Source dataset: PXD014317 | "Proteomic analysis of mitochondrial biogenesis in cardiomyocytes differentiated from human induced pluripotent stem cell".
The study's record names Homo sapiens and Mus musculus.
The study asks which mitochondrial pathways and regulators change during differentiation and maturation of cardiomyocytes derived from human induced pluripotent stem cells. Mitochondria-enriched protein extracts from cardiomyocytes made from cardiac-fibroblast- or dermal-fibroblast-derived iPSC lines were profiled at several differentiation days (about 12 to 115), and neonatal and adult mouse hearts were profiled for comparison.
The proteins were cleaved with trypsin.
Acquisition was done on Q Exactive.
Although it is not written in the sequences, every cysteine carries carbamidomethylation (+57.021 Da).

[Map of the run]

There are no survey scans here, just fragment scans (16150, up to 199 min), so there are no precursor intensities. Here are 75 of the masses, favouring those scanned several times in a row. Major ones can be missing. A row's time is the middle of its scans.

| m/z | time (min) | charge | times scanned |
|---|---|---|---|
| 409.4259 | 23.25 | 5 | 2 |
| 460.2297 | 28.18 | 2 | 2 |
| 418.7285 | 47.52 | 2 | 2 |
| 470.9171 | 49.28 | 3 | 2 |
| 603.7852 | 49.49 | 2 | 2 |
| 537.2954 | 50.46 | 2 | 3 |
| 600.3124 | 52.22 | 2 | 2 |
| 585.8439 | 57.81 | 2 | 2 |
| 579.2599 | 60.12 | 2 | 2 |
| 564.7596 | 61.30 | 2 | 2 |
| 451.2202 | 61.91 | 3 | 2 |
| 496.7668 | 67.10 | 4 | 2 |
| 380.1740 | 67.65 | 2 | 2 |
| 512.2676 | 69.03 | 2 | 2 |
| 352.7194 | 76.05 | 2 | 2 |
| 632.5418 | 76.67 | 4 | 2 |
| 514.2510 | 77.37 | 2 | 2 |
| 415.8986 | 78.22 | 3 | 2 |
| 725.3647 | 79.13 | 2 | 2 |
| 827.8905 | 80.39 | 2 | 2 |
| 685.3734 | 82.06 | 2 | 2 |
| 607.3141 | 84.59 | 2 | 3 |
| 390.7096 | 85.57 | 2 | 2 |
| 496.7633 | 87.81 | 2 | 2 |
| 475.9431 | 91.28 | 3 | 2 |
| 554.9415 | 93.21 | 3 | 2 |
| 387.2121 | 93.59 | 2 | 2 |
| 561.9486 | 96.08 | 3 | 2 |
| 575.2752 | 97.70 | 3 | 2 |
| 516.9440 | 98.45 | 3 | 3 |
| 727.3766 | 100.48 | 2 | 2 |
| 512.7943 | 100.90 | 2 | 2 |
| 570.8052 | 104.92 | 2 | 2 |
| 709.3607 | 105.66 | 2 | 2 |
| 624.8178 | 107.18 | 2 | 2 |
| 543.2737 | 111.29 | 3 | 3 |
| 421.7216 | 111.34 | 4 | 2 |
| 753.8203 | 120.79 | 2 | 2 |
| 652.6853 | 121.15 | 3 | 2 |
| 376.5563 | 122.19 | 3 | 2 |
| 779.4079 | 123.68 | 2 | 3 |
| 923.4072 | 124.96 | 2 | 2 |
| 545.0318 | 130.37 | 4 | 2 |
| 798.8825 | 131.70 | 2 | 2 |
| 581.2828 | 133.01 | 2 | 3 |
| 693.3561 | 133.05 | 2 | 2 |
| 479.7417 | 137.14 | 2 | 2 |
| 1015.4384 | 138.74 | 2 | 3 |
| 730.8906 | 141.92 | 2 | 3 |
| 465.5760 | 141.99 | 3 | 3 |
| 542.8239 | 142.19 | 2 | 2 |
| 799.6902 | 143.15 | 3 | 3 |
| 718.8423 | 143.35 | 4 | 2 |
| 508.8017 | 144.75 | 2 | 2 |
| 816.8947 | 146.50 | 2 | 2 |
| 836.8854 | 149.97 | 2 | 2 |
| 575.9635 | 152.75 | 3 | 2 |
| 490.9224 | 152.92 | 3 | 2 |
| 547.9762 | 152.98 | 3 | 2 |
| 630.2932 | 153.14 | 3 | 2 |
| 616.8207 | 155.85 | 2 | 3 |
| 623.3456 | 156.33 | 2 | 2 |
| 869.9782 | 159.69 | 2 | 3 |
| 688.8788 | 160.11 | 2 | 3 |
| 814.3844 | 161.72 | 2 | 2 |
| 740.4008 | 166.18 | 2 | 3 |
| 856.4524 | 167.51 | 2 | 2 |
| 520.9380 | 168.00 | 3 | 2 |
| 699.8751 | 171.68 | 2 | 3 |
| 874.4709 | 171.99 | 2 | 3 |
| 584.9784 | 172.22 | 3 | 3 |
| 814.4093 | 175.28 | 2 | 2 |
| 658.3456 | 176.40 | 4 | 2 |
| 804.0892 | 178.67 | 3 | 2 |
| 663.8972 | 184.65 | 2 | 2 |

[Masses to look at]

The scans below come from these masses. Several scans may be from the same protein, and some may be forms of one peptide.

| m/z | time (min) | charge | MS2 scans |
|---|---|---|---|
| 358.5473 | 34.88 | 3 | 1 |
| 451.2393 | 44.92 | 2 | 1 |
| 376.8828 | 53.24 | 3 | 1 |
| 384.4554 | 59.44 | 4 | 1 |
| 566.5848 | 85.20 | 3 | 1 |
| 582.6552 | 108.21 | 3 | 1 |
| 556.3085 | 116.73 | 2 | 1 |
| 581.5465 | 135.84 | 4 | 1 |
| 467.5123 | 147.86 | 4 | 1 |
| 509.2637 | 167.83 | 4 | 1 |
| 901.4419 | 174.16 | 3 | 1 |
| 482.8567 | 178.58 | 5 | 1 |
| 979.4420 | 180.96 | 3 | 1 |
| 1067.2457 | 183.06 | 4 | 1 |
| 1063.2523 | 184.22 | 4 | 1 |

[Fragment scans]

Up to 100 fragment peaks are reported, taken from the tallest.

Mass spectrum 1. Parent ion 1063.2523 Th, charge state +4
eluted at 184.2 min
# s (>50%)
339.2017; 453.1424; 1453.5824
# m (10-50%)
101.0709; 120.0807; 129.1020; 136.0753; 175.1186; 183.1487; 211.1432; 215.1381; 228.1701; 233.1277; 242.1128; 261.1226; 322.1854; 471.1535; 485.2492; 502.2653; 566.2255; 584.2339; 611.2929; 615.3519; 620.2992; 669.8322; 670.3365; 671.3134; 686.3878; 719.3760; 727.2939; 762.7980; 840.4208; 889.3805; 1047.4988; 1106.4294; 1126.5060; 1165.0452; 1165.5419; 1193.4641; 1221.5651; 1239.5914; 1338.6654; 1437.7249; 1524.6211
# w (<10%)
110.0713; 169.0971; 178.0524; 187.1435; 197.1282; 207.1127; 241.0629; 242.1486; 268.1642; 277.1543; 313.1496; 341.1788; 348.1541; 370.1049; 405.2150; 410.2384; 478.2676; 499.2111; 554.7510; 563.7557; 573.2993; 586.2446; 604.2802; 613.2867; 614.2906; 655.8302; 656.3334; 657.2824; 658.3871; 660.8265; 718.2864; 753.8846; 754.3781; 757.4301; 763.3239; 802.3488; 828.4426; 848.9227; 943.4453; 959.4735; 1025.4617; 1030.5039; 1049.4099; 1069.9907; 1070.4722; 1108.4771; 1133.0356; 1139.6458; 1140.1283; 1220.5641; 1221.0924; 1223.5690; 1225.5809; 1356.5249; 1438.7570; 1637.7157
Hits:
  LTDADAM[Oxidation]KYTIVVSATASDAAPLQYLAPYSGCSMGEYFR (0.99)
Annotation: y12 at 1453.5824, internal PLQ at 339.2017, y12^2+ at 727.2939, imm Y at 136.0753, y10 at 1193.4641, internal PY-28 at 233.1277, y13 at 1524.6211, internal PLQYLA at 686.3878, internal PLQY at 502.2653, y9 at 1106.4294, b12^2+ isotope at 670.3365, y5 at 671.3134, y3 at 485.2492, b12^2+ at 669.8322, b11-18^2+ at 611.2929, imm Q at 101.0709, y1 at 175.1186, b11 at 1239.5914, b11^2+ at 620.2992, internal PLQYL at 615.3519, imm F at 120.0807, internal PL-28 at 183.1487, b12 at 1338.6654, b2 at 215.1381, internal PL at 211.1432, y7 at 889.3805, internal PY at 261.1226, b11-18 at 1221.5651, b13 at 1437.7249, y2 at 322.1854, b21-18^2+ at 1047.4988, b13^2+ at 719.3760, b16-17^2+ at 840.4208, b10 at 1126.5060, b14-17^2+ at 754.3781, a2 at 187.1435, b10-18^2+ at 554.7510, b14-18^2+ at 753.8846, internal AP at 169.0971, b16^2+ at 848.9227, b10^2+ at 563.7557, y8 at 1049.4099, internal YL at 277.1543, y4 at 614.2906, b12-18^2+ at 660.8265, internal PYS at 348.1541, y14 at 1637.7157, y6 at 802.3488, y11 at 1356.5249, internal LQY at 405.2150, y12-18^2+ at 718.2864, y18^2+ at 1069.9907, internal APLQ at 410.2384, b2-18 at 197.1282, internal LQ at 242.1486, b9 at 1025.4617

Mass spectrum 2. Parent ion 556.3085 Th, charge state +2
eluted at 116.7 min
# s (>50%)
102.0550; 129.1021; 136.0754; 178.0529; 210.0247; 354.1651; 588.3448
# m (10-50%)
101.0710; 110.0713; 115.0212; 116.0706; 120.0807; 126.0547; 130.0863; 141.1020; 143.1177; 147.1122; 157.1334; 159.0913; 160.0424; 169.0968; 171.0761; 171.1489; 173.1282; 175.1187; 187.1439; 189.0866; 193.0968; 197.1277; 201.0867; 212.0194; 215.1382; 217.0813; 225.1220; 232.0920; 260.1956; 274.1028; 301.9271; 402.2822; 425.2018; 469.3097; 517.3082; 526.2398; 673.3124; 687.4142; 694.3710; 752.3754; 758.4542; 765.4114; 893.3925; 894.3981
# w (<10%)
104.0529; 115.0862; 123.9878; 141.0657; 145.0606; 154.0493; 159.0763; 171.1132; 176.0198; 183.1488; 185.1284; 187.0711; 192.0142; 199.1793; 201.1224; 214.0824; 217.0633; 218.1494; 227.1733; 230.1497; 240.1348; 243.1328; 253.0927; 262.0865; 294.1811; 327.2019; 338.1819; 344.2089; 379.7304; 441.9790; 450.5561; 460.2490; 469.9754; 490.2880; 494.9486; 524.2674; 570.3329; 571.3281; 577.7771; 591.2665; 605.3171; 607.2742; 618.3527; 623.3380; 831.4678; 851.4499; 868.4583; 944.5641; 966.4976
Hits:
  [Gln->pyro-Glu]-QLEAVADRVK (0.99)
Annotation: y5 at 588.3448, y1-18 at 129.1021, b3 at 354.1651, imm E at 102.0550, b4 at 425.2018, y1 at 147.1122, a2 at 197.1277, y6 at 687.4142, b2 at 225.1220, y7 at 758.4542, y1-17 at 130.0863, y4 at 517.3082, y3 at 402.2822, imm Q at 101.0710, y5-18 at 570.3329, y7^2+ at 379.7304, y6^2+ at 344.2089, b5 at 524.2674
Apparently also in the isolation window: SEGYFGMYR, charge 2, m/z 555.24; its peaks: y1 at 175.1187, b2 at 217.0813, b3 at 274.1028, y2 at 338.1819, y4 at 526.2398, y5 at 673.3124, y7 at 893.3925

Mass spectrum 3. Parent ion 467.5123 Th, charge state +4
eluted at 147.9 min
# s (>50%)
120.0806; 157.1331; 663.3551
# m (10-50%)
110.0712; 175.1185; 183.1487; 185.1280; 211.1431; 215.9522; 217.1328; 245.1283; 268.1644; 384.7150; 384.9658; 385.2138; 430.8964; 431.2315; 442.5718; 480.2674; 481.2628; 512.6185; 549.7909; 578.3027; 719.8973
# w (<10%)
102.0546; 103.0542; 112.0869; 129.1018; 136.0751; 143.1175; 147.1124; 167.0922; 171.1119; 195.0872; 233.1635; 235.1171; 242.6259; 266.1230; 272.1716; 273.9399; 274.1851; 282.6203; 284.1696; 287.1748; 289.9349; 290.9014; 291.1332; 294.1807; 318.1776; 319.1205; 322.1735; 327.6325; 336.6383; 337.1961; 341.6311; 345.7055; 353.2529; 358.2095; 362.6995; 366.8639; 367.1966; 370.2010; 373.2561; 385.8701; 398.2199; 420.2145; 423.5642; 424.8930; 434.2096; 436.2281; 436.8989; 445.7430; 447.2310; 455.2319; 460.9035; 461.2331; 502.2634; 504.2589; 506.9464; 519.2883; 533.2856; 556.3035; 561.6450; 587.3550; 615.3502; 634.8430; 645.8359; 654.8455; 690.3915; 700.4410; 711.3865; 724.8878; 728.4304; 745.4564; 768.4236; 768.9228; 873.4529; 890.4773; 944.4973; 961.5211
Hits:
  ALFPLGLGHAAEYVRPR (0.99)
Annotation: imm F at 120.0806, y12^2+ at 663.3551, a2 at 157.1331, y13^2+ at 719.8973, internal PL-28 at 183.1487, y10^2+ at 578.3027, b2 at 185.1280, y14^3+ at 512.6185, y8^2+ at 481.2628, y1 at 175.1185, y12^3+ at 442.5718, y13^3+ at 480.2674, y9^2+ at 549.7909, internal FP-28 at 217.1328, internal PL at 211.1431, y14^4+ isotope at 384.9658, imm H at 110.0712, internal PLG at 268.1644, y14^4+ 2nd isotope at 385.2138, internal FP at 245.1283, y14^4+ at 384.7150, y14^2+ isotope at 768.9228, y11^2+ at 634.8430, y14^2+ at 768.4236, y10^3+ at 385.8701, y12-17^2+ at 654.8455, y7^2+ at 445.7430, y15^3+ at 561.6450, y2 at 272.1716, y5^2+ at 345.7055, internal GH at 195.0872, y8-17 at 944.4973, b14-18^2+ at 711.3865, y8 at 961.5211, y5-17^2+ at 337.1961, y7-17 at 873.4529, y7 at 890.4773, internal LG-28 at 143.1175, y11^3+ at 423.5642, imm R-17 at 112.0869, internal GH-28 at 167.0922, internal GHA at 266.1230, imm Y at 136.0751, imm E at 102.0546, internal LG at 171.1119, y9^3+ at 366.8639, internal LFP at 358.2095

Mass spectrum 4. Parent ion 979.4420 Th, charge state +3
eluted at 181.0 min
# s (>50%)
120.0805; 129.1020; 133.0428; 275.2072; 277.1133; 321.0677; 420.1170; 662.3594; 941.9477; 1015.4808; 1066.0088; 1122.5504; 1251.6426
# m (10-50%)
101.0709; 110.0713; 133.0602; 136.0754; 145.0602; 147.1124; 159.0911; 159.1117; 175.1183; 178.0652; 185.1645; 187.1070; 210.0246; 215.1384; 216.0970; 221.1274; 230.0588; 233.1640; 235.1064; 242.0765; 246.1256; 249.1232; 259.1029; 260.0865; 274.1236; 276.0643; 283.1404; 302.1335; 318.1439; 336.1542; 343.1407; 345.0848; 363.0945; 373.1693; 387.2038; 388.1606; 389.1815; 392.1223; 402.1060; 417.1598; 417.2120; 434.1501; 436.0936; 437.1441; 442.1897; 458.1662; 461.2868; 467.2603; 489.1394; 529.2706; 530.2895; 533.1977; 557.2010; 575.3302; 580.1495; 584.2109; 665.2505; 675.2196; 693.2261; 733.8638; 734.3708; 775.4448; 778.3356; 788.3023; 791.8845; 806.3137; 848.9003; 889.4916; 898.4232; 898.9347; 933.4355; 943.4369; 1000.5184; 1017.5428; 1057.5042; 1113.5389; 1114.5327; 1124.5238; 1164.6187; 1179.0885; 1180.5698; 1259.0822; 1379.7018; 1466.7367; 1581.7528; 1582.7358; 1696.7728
Hits:
  GSDCCLLTFSVDDSQSFQNLSNWKK (0.99)
Annotation: y5 at 662.3594, y18^2+ at 1066.0088, imm C(cam) at 133.0428, imm F at 120.0805, y17^2+ at 1015.4808, y19^2+ at 1122.5504, y1-18 at 129.1020, y10 at 1251.6426, y16^2+ at 941.9477, internal CC at 321.0677, y2 at 275.2072, b4 at 420.1170, y7 at 889.4916, internal CCL at 434.1501, y1 at 147.1124, b3-18 at 242.0765, imm W at 159.0911, internal SDC-18 at 345.0848, internal TF-28 at 221.1274, internal DCC at 436.0936, b6 at 693.2261, y9 at 1164.6187, internal TFS-18 at 318.1439, internal DC at 276.0643, b3 at 260.0865, internal CL at 274.1236, y12 at 1466.7367, internal TF at 249.1232, b5 at 580.1495, y8 at 1017.5428, y3 at 461.2868, y4 at 575.3302, y14^2+ at 848.9003, y20^2+ at 1179.0885, y6 at 775.4448, imm Q at 101.0709, y14 at 1696.7728, internal CL-28 at 246.1256, internal SV-28 at 159.1117, b2 at 145.0602, internal SVD at 302.1335, internal SV at 187.1070, y16-17^2+ at 933.4355, internal TFS at 336.1542, b6-18 at 675.2196, internal CLL at 387.2038, internal SDC at 363.0945, y15^2+ at 898.4232, internal FS at 235.1064, y11 at 1379.7018, y13 at 1581.7528, b7-18 at 788.3023, y19-18^2+ at 1113.5389, b7 at 806.3137, y12^2+ isotope at 734.3708, y12^2+ at 733.8638, internal LT at 215.1384, internal SVDD at 417.1598, y8-17 at 1000.5184, internal SNW at 388.1606, internal SQ at 216.0970, b4-18 at 402.1060, a4 at 392.1223

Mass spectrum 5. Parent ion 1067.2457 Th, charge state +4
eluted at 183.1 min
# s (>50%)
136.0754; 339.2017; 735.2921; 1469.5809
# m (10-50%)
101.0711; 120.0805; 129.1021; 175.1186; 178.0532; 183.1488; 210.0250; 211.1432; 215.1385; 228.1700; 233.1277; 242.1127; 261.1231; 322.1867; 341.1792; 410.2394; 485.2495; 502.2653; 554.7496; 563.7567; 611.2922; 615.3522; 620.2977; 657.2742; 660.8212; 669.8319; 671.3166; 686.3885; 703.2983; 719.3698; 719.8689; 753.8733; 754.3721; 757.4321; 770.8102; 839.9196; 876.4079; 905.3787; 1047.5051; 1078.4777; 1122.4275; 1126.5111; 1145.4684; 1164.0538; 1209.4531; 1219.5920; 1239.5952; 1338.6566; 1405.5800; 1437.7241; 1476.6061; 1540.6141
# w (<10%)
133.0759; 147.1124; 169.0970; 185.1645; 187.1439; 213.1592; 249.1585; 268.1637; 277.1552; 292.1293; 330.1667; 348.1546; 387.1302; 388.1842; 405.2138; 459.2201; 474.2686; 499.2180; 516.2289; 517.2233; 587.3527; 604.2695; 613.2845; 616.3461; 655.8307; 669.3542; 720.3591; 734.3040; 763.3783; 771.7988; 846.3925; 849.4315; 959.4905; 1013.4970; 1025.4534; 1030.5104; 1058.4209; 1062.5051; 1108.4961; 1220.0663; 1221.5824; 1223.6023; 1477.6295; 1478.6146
Against scan 1, the neutral mass is about 15.97 Da heavier. Recurring here: that scan's b12, b12^2+, b13, b13^2+, y1, y2, y3 and y5. Moved by the same mass, divided by the ion's charge: scan 1's y9 to 1122.4275, y10 to 1209.4531, y12 to 1469.5809, y12^2+ to 735.2921, y13 to 1540.6141.
Hits:
  LTDADAM[Oxidation]KYTIVVSATASDAAPLQYLAPYSGCSM[Oxidation]GEYFR (0.90)
Annotation: internal PLQ at 339.2017, y12 at 1469.5809, y12^2+ at 735.2921, imm Y at 136.0754, y12-64 at 1405.5800, internal PLQYLA at 686.3885, b12^2+ at 669.8319, internal PLQY at 502.2653, internal PY-28 at 233.1277, internal PL-28 at 183.1488, y1 at 175.1186, y3 at 485.2495, b11-18^2+ at 611.2922, y13 at 1540.6141, internal PLQYL at 615.3522, b11 at 1239.5952, b12 at 1338.6566, b11^2+ at 620.2977, y10 at 1209.4531, internal PL at 211.1432, internal PY at 261.1231, y9 at 1122.4275, imm Q at 101.0711, y5 at 671.3166, b2 at 215.1385, imm F at 120.0805, b13^2+ isotope at 719.8689, b21-18^2+ at 1047.5051, b13^2+ at 719.3698, b16-18^2+ at 839.9196, y2 at 322.1867, b13 at 1437.7241, y13^2+ at 770.8102, b14-17^2+ at 754.3721, b10-18^2+ at 554.7496, b10 at 1126.5111, internal APLQ at 410.2394, b14-18^2+ at 753.8733, b12-18^2+ at 660.8212, b10^2+ at 563.7567, y12-64^2+ at 703.2983, y10-64 at 1145.4684, y7 at 905.3787, internal LQY at 405.2138, b9 at 1025.4534, b3 at 330.1667, internal QY at 292.1293, internal YL at 277.1552, b10-64 at 1062.5051, internal IV at 213.1592, b5 at 516.2289, b11-18 at 1221.5824, b10-18 at 1108.4961, a2 at 187.1439, internal IV-28 at 185.1645, internal PYS at 348.1546, internal YL-28 at 249.1585, internal AP at 169.0970, b7 at 734.3040

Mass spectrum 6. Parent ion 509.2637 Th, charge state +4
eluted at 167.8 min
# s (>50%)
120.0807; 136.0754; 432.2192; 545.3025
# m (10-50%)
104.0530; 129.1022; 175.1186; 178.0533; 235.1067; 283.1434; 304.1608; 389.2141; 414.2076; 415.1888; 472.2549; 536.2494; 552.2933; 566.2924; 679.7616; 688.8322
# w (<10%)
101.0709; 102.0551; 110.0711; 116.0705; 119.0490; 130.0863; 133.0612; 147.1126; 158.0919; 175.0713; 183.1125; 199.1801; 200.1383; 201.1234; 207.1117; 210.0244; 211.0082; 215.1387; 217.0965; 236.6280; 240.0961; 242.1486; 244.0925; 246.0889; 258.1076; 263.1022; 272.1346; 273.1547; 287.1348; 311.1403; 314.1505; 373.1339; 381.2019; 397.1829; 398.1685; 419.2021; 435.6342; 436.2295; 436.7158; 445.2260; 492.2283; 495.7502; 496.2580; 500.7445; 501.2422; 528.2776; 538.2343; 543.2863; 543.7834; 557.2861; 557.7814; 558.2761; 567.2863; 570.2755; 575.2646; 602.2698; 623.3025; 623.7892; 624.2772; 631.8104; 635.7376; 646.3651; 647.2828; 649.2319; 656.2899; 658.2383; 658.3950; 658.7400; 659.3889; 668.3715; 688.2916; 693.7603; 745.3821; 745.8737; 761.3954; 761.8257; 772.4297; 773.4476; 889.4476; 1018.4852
Hits:
  RDFKVDQEIMNIIQER (0.99)
Annotation: y3 at 432.2192, y4 at 545.3025, imm F at 120.0807, y1 at 175.1186, imm M at 104.0530, b9^2+ at 566.2924, b11^2+ at 688.8322, y2 at 304.1608, y3-17 at 415.1888, internal IMNI at 472.2549, internal DF-28 at 235.1067, y3-18 at 414.2076, b10^2+ at 631.8104, b6 at 761.3954, y6 at 772.4297, y1-17 at 158.0919, internal DQ at 244.0925, imm Q at 101.0709, internal MN at 246.0889, b9-17^2+ at 557.7814, internal DF at 263.1022, internal DQE at 373.1339, imm E at 102.0551, b8-18^2+ at 500.7445, y4^2+ at 273.1547, b8 at 1018.4852, internal QE at 258.1076, b5 at 646.3651, b10-17^2+ at 623.3025, b7^2+ at 445.2260, b3 at 419.2021, b9-18^2+ at 557.2861, b12^2+ at 745.3821, b7-17^2+ at 436.7158, b6^2+ at 381.2019, y2-17 at 287.1348, internal QE-18 at 240.0961, b2 at 272.1346, b7 at 889.4476, y4-17 at 528.2776, internal IQ at 242.1486

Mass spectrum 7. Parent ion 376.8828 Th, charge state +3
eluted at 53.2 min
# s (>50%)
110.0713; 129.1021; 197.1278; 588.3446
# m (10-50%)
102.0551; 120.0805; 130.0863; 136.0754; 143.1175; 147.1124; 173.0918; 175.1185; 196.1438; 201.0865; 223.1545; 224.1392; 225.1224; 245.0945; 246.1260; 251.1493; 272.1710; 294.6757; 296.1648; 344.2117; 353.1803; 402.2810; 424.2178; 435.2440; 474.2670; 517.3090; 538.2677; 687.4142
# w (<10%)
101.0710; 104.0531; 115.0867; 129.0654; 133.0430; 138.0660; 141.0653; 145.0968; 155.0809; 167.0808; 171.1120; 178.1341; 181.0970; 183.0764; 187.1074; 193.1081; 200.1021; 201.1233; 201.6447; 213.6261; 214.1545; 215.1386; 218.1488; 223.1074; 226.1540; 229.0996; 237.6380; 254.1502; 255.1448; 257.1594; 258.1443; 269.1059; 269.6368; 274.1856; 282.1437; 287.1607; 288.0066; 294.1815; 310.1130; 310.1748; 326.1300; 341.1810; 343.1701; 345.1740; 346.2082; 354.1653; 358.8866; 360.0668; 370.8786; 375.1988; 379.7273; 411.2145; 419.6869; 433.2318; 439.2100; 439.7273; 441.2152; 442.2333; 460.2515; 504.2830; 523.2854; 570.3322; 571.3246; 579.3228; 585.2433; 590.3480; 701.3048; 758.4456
Against scan 2, the neutral mass is about 17.02 Da heavier. Shared peaks include scan 2's y1, y3, y4, y5, y6, y6^2+, y7 and y7^2+. Moved by the same mass: scan 2's b4 to 442.2333.
Hits:
  QLEAVADRVK (0.99)
Annotation: y5 at 588.3446, y1-18 at 129.1021, b4-18 at 424.2178, y1 at 147.1124, y1-17 at 130.0863, imm E at 102.0551, y4 at 517.3090, y5^2+ at 294.6757, y8-18^2+ at 435.2440, b2-18 at 224.1392, y3 at 402.2810, b3-18 at 353.1803, y6^2+ at 344.2117, b2-17 at 225.1224, y6 at 687.4142, y7^2+ at 379.7273, b3-17 at 354.1653, a2 at 214.1545, a1 at 101.0710, precursor-18^3+ at 370.8786, y5-17 at 571.3246, y5-18 at 570.3322, b8-18^2+ at 433.2318, y7 at 758.4456, internal ADR at 343.1701, b4 at 442.2333, b5-18 at 523.2854, y3^2+ at 201.6447

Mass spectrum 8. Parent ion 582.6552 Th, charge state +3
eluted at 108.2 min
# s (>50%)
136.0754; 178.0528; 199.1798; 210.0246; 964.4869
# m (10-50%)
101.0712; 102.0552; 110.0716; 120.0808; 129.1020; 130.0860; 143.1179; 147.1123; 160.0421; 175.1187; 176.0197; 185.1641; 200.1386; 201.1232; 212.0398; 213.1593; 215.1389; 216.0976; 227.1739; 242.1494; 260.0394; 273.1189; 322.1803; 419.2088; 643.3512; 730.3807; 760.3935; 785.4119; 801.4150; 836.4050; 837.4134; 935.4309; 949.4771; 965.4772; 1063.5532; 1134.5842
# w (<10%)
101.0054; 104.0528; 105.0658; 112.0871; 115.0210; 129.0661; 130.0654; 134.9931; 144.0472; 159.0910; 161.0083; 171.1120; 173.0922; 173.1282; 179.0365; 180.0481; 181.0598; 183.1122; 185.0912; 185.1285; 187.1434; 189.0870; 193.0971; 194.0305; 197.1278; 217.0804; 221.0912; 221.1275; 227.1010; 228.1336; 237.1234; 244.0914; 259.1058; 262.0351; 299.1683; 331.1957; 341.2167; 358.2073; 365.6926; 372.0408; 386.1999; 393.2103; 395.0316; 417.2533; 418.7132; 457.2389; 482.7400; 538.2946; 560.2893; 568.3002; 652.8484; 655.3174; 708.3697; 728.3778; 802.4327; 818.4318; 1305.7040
Hits:
  LLSQGLAVYASPENRK (0.99)
Annotation: a2 at 199.1798, imm Y at 136.0754, y8 at 964.4869, y1-18 at 129.1020, y5 at 643.3512, y6 at 730.3807, y7 at 801.4150, y1 at 147.1123, internal SQG at 273.1189, y14^2+ at 760.3935, y9 at 1063.5532, b2 at 227.1739, internal GLA at 242.1494, y10 at 1134.5842, imm E at 102.0552, imm Q at 101.0712, y1-17 at 130.0860, y5^2+ at 322.1803, y6^2+ at 365.6926, y12^2+ at 652.8484, internal GLAV at 341.2167, y13-17^2+ at 708.3697, y8^2+ at 482.7400, imm R-17 at 112.0871, y3 at 417.2533, internal LSQG at 386.1999, internal QGL at 299.1683

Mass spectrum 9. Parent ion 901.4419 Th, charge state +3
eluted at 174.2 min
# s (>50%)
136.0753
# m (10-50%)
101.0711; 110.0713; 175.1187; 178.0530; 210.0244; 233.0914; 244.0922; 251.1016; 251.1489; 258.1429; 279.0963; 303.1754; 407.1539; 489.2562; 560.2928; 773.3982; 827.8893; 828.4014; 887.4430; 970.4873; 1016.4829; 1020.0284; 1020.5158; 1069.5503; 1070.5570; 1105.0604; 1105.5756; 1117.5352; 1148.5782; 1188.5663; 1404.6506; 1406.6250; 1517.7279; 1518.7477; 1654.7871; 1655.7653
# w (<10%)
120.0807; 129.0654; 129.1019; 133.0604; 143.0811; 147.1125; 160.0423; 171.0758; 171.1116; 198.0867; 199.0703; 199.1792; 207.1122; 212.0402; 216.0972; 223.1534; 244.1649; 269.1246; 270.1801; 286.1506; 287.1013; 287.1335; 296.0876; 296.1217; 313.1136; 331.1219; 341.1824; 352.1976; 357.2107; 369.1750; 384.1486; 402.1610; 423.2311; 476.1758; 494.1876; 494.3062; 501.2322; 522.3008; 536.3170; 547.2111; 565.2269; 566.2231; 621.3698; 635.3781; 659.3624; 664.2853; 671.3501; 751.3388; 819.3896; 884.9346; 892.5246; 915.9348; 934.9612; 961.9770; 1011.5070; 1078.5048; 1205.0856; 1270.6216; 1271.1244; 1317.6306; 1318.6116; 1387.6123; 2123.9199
Hits:
  YDQSAVVATLHLSEATENNVAWQR (0.99)
Annotation: imm Y at 136.0753, y4 at 560.2928, imm Q at 101.0711, b2 at 279.0963, y12 at 1404.6506, y1 at 175.1187, y9 at 1117.5352, a2 at 251.1016, imm H at 110.0713, y13 at 1517.7279, y7 at 887.4430, y18^2+ at 1020.0284, y3 at 489.2562, b3 at 407.1539, y10 at 1188.5663, y19^2+ at 1069.5503, y20^2+ at 1105.0604, y21^2+ at 1148.5782, y17^2+ at 970.4873, y14^2+ at 827.8893, y2 at 303.1754, y8 at 1016.4829, y6 at 773.3982, y14 at 1654.7871, internal SAV at 258.1429, internal DQ at 244.0922, internal LH at 251.1489, internal DQS-18 at 313.1136, y5 at 659.3624, internal QS-18 at 198.0867, b5 at 565.2269, b4 at 494.1876, b4-18 at 476.1758, internal QS at 216.0972, b6 at 664.2853, y18-17^2+ at 1011.5070, y11 at 1317.6306, internal ATLH at 423.2311, internal DQSA at 402.1610, internal QSA at 287.1335, y12-17 at 1387.6123, internal LH-28 at 223.1534, y14-17^2+ at 819.3896, internal QSA-18 at 269.1246, y17-17^2+ at 961.9770, y16^2+ at 934.9612, internal TLH at 352.1976, b5-18 at 547.2111, y2-17 at 286.1506, internal DQS at 331.1219, internal SAVV at 357.2107, internal AVV at 270.1801, internal AV at 171.1116

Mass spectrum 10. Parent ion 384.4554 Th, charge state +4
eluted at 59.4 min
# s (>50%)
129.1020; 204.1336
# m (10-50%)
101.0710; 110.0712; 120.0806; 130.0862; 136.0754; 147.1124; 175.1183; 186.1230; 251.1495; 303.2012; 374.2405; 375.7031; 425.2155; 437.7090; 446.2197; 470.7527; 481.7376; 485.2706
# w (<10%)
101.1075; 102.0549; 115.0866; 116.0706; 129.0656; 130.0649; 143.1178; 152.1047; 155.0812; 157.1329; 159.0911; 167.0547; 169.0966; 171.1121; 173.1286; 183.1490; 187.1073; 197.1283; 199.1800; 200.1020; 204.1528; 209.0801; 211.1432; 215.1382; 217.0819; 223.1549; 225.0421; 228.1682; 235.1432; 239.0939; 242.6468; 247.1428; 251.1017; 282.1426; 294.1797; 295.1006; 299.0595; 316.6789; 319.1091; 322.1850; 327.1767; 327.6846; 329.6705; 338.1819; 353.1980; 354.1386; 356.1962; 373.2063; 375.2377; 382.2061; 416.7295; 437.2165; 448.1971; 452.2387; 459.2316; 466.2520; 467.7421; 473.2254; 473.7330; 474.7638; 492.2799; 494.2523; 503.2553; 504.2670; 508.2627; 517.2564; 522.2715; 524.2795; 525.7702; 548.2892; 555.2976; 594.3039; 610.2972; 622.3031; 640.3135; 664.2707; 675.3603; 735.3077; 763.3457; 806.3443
Hits:
  KVYFHTDAAQAVGK (0.99)
Annotation: y1-18 at 129.1020, y2 at 204.1336, imm F at 120.0806, y1 at 147.1124, b7^2+ at 446.2197, imm Q at 101.0710, imm Y at 136.0754, imm H at 110.0712, y1-17 at 130.0862, y4 at 374.2405, y3 at 303.2012, b8^2+ at 481.7376, y5-17 at 485.2706, y2-18 at 186.1230, b7-17^2+ at 437.7090, y2-17 at 187.1073, b9^2+ at 517.2564, internal AV-28 at 143.1178, b5^2+ at 338.1819, a1 at 101.1075, b8-17^2+ at 473.2254, b7-18^2+ at 437.2165, b5 at 675.3603, b2-17 at 211.1432, internal AV at 171.1121, internal HTD at 354.1386, internal YFH at 448.1971, internal TD at 217.0819, y3^2+ at 152.1047, b2 at 228.1682, internal AQ at 200.1020, b5-17^2+ at 329.6705

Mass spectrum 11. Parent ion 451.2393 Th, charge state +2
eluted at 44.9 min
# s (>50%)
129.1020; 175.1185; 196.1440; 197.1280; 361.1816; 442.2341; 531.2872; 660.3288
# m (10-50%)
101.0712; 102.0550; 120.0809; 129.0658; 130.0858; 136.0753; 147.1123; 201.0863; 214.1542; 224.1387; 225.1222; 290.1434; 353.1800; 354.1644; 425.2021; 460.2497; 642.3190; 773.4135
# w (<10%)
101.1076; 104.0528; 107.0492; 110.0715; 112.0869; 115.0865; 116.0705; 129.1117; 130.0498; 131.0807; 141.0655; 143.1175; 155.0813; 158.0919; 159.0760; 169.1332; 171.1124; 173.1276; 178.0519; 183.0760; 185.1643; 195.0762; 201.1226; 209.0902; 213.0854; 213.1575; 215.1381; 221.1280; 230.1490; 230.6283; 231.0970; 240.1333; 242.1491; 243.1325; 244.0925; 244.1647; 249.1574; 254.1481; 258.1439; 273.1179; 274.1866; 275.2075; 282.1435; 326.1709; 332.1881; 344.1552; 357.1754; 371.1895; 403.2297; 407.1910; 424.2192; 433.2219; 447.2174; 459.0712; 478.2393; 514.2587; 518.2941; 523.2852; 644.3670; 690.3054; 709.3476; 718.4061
Relative to scan 7, this peptide measures about 227.16 Da lighter. Moved by the same mass, divided by the ion's charge: that scan's y3 to 175.1185 (y1 here), y4 to 290.1434 (y2 here), y5 to 361.1816 (y3 here), y6 to 460.2497 (y4 here), y6^2+ to 230.6283 (y4^2+ here).
Hits:
  QLEAVADR (0.99)
Annotation: y6 at 660.3288, y5 at 531.2872, y3 at 361.1816, y1 at 175.1185, y4 at 460.2497, imm E at 102.0550, a2 at 214.1542, b2-18 at 224.1387, b3-17 at 354.1644, b2-17 at 225.1222, y6-18 at 642.3190, internal EA at 201.0863, y2 at 290.1434, b4-17 at 425.2021, b3-18 at 353.1800, y7 at 773.4135, a1 at 101.0712, b4-18 at 424.2192, y1-17 at 158.0919, b2 at 242.1491, y2-17 at 273.1179, y3-17 at 344.1552, y4^2+ at 230.6283, internal LE-28 at 215.1381, internal AV-28 at 143.1175, internal LE at 243.1325, internal EA-18 at 183.0760, y5-17 at 514.2587, imm R at 129.1117, b7-18 at 709.3476, b5-18 at 523.2852, b3 at 371.1895, internal AV at 171.1124, imm R-17 at 112.0869, internal AVAD at 357.1754

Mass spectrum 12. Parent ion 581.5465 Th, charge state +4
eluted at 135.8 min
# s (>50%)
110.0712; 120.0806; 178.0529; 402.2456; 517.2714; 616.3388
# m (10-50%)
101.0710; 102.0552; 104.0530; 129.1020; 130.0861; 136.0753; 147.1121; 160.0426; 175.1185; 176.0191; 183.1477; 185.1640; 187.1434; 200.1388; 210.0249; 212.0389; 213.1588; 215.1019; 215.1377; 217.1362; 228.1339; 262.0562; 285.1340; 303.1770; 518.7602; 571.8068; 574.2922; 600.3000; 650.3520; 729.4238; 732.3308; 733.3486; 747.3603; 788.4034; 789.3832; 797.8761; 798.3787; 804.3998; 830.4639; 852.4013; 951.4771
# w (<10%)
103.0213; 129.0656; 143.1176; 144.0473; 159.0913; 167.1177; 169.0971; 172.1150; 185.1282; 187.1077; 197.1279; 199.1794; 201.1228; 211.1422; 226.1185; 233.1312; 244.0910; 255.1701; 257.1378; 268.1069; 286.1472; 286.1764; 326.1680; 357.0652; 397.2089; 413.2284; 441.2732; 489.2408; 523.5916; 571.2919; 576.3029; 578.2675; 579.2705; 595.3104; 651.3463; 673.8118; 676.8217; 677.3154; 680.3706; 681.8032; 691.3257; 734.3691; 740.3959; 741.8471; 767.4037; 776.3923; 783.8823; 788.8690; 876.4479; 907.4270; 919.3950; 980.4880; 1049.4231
Hits:
  FHKFDEDEKGFITIVDVQR (0.99)
Annotation: y4 at 517.2714, y5 at 616.3388, imm F at 120.0806, imm H at 110.0712, y3 at 402.2456, b2 at 285.1340, y1 at 175.1185, y6 at 729.4238, imm Q at 101.0710, b13^2+ isotope at 798.3787, y2 at 303.1770, b13^2+ at 797.8761, imm E at 102.0552, y7 at 830.4639, b12^2+ at 747.3603, b13-18^2+ at 788.8690, a2 at 257.1378, y2-17 at 286.1472, b7 at 919.3950, b11-18^2+ at 681.8032, b3 at 413.2284

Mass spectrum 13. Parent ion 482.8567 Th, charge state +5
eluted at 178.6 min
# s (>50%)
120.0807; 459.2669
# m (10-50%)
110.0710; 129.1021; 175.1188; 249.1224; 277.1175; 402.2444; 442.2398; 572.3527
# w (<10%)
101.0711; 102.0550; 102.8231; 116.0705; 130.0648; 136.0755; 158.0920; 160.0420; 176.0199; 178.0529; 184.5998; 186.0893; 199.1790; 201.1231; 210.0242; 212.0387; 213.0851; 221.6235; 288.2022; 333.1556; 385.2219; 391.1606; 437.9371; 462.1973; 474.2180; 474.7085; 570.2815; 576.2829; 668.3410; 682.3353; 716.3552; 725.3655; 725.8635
Hits:
  FENAFLSHVISQHQSLLGNIR (0.90)
Annotation: imm F at 120.0807, y4 at 459.2669, a2 at 249.1224, b2 at 277.1175, y1 at 175.1188, y3 at 402.2444, imm H at 110.0710, y5 at 572.3527, y4-17 at 442.2398, y2 at 288.2022, b4 at 462.1973, y3-17 at 385.2219, internal LS at 201.1231, y1-17 at 158.0920, imm E at 102.0550, b3 at 391.1606, y4-17^2+ at 221.6235, imm Q at 101.0711, internal NAF at 333.1556

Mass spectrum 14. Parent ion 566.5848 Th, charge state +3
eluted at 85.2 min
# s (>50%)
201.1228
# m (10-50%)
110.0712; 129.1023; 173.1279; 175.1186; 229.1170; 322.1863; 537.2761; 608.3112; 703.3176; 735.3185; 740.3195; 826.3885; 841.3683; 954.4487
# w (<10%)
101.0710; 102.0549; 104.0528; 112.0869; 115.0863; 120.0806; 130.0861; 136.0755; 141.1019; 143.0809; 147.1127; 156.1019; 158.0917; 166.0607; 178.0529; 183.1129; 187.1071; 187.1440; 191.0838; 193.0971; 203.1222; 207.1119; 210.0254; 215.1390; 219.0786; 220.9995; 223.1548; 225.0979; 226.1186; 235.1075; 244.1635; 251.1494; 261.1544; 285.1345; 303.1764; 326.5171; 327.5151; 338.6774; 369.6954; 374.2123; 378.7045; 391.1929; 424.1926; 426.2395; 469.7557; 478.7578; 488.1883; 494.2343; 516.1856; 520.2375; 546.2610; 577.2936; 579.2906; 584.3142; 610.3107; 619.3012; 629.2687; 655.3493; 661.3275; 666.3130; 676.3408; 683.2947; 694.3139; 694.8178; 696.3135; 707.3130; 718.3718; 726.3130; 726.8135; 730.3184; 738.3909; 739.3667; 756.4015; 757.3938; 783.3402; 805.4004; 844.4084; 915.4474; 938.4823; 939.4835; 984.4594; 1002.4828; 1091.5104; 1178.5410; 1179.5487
Hits:
  DLGSM[Oxidation]SHLTGYETDR (0.99)
Annotation: a2 at 201.1228, y7 at 841.3683, y13^2+ at 735.3185, y1 at 175.1186, imm H at 110.0712, y13-64^2+ at 703.3176, y8 at 954.4487, b2 at 229.1170, y6 at 740.3195, imm Y at 136.0755, y13-18^2+ isotope at 726.8135, imm M at 104.0528, y13-18^2+ at 726.3130, y4 at 520.2375, internal HL at 251.1494, y9^2+ at 546.2610, y3 at 391.1929, internal HL-28 at 223.1548, imm E at 102.0549, internal LT-28 at 187.1440, y9 at 1091.5104, internal LT at 215.1390, internal SH at 225.0979, imm R-17 at 112.0869, y10 isotope at 1179.5487, y1-17 at 158.0917, y10 at 1178.5410, y5 at 683.2947, y14-17^2+ at 783.3402

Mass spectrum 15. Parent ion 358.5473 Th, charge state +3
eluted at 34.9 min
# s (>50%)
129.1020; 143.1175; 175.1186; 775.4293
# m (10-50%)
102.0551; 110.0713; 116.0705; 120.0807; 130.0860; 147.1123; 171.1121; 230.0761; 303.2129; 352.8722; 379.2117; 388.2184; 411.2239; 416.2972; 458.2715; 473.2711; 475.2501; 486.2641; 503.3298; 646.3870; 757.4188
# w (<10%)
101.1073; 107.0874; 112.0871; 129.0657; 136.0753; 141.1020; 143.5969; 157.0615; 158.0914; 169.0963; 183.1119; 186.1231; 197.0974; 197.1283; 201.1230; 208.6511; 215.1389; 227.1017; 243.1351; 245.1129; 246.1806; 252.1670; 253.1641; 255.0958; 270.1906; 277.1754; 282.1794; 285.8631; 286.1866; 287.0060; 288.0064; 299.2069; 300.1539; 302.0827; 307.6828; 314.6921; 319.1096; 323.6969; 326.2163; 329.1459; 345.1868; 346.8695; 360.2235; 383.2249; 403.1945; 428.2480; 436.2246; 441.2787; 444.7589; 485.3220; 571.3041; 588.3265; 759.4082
Hits:
  KVASNVASAVK (0.85)
  something unlisted (0.15)
Annotation: y1-18 at 129.1020, y8 at 775.4293, precursor-17^3+ at 352.8722, b8^2+ at 379.2117, y10^2+ at 473.2711, y1 at 147.1123, y8^2+ at 388.2184, b8 at 757.4188, y1-17 at 130.0860, b3 at 299.2069, y2 at 246.1806, b3-17 at 282.1794, b3-18^2+ at 141.1020, a1 at 101.1073

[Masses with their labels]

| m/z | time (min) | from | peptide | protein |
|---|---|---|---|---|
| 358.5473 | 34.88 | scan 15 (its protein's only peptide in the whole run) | KVASNVASAVK | Skida1 (rests on one peptide) |
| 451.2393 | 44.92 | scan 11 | QLEAVADR | Coq6 |
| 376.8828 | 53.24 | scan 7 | QLEAVADRVK | Coq6 |
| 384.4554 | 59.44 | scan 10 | KVYFHTDAAQAVGK | Nfs1 |
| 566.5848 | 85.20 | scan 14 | DLGSM[Oxidation]SHLTGYETDR | Coq6 |
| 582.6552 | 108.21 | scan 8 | LLSQGLAVYASPENRK | Mrpl9 |
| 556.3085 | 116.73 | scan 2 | [Gln->pyro-Glu]-QLEAVADRVK | Coq6 |
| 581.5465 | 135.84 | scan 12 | FHKFDEDEKGFITIVDVQR | Gpd2 |
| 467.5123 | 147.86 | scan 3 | ALFPLGLGHAAEYVRPR | Coq6 |
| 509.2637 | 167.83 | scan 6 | RDFKVDQEIMNIIQER | Ndufb10 |
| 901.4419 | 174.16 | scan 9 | YDQSAVVATLHLSEATENNVAWQR | Coq6 |
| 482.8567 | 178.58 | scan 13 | FENAFLSHVISQHQSLLGNIR | Atp5f1a |
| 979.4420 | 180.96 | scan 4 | GSDCCLLTFSVDDSQSFQNLSNWKK | Rab9a |
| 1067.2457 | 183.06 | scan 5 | LTDADAM[Oxidation]KYTIVVSATASDAAPLQYLAPYSGCSM[Oxidation]GEYFR | Atp5f1a |
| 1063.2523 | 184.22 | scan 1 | LTDADAM[Oxidation]KYTIVVSATASDAAPLQYLAPYSGCSMGEYFR | Atp5f1a |

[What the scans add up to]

- Scans 1, 5 and 13: 2 peptides of ATP synthase F(1) complex subunit alpha, mitochondrial (Atp5f1a, Q03265). These scans cover residues 263-301 and 507-527 of its 553 residues.
- Scans 2, 3, 7, 9, 11 and 14: 5 peptides of Ubiquinone biosynthesis monooxygenase COQ6, mitochondrial (Coq6, Q8R1S0). These scans cover residues 163-172, 235-258, 352-368 and 410-424 of its 476 residues.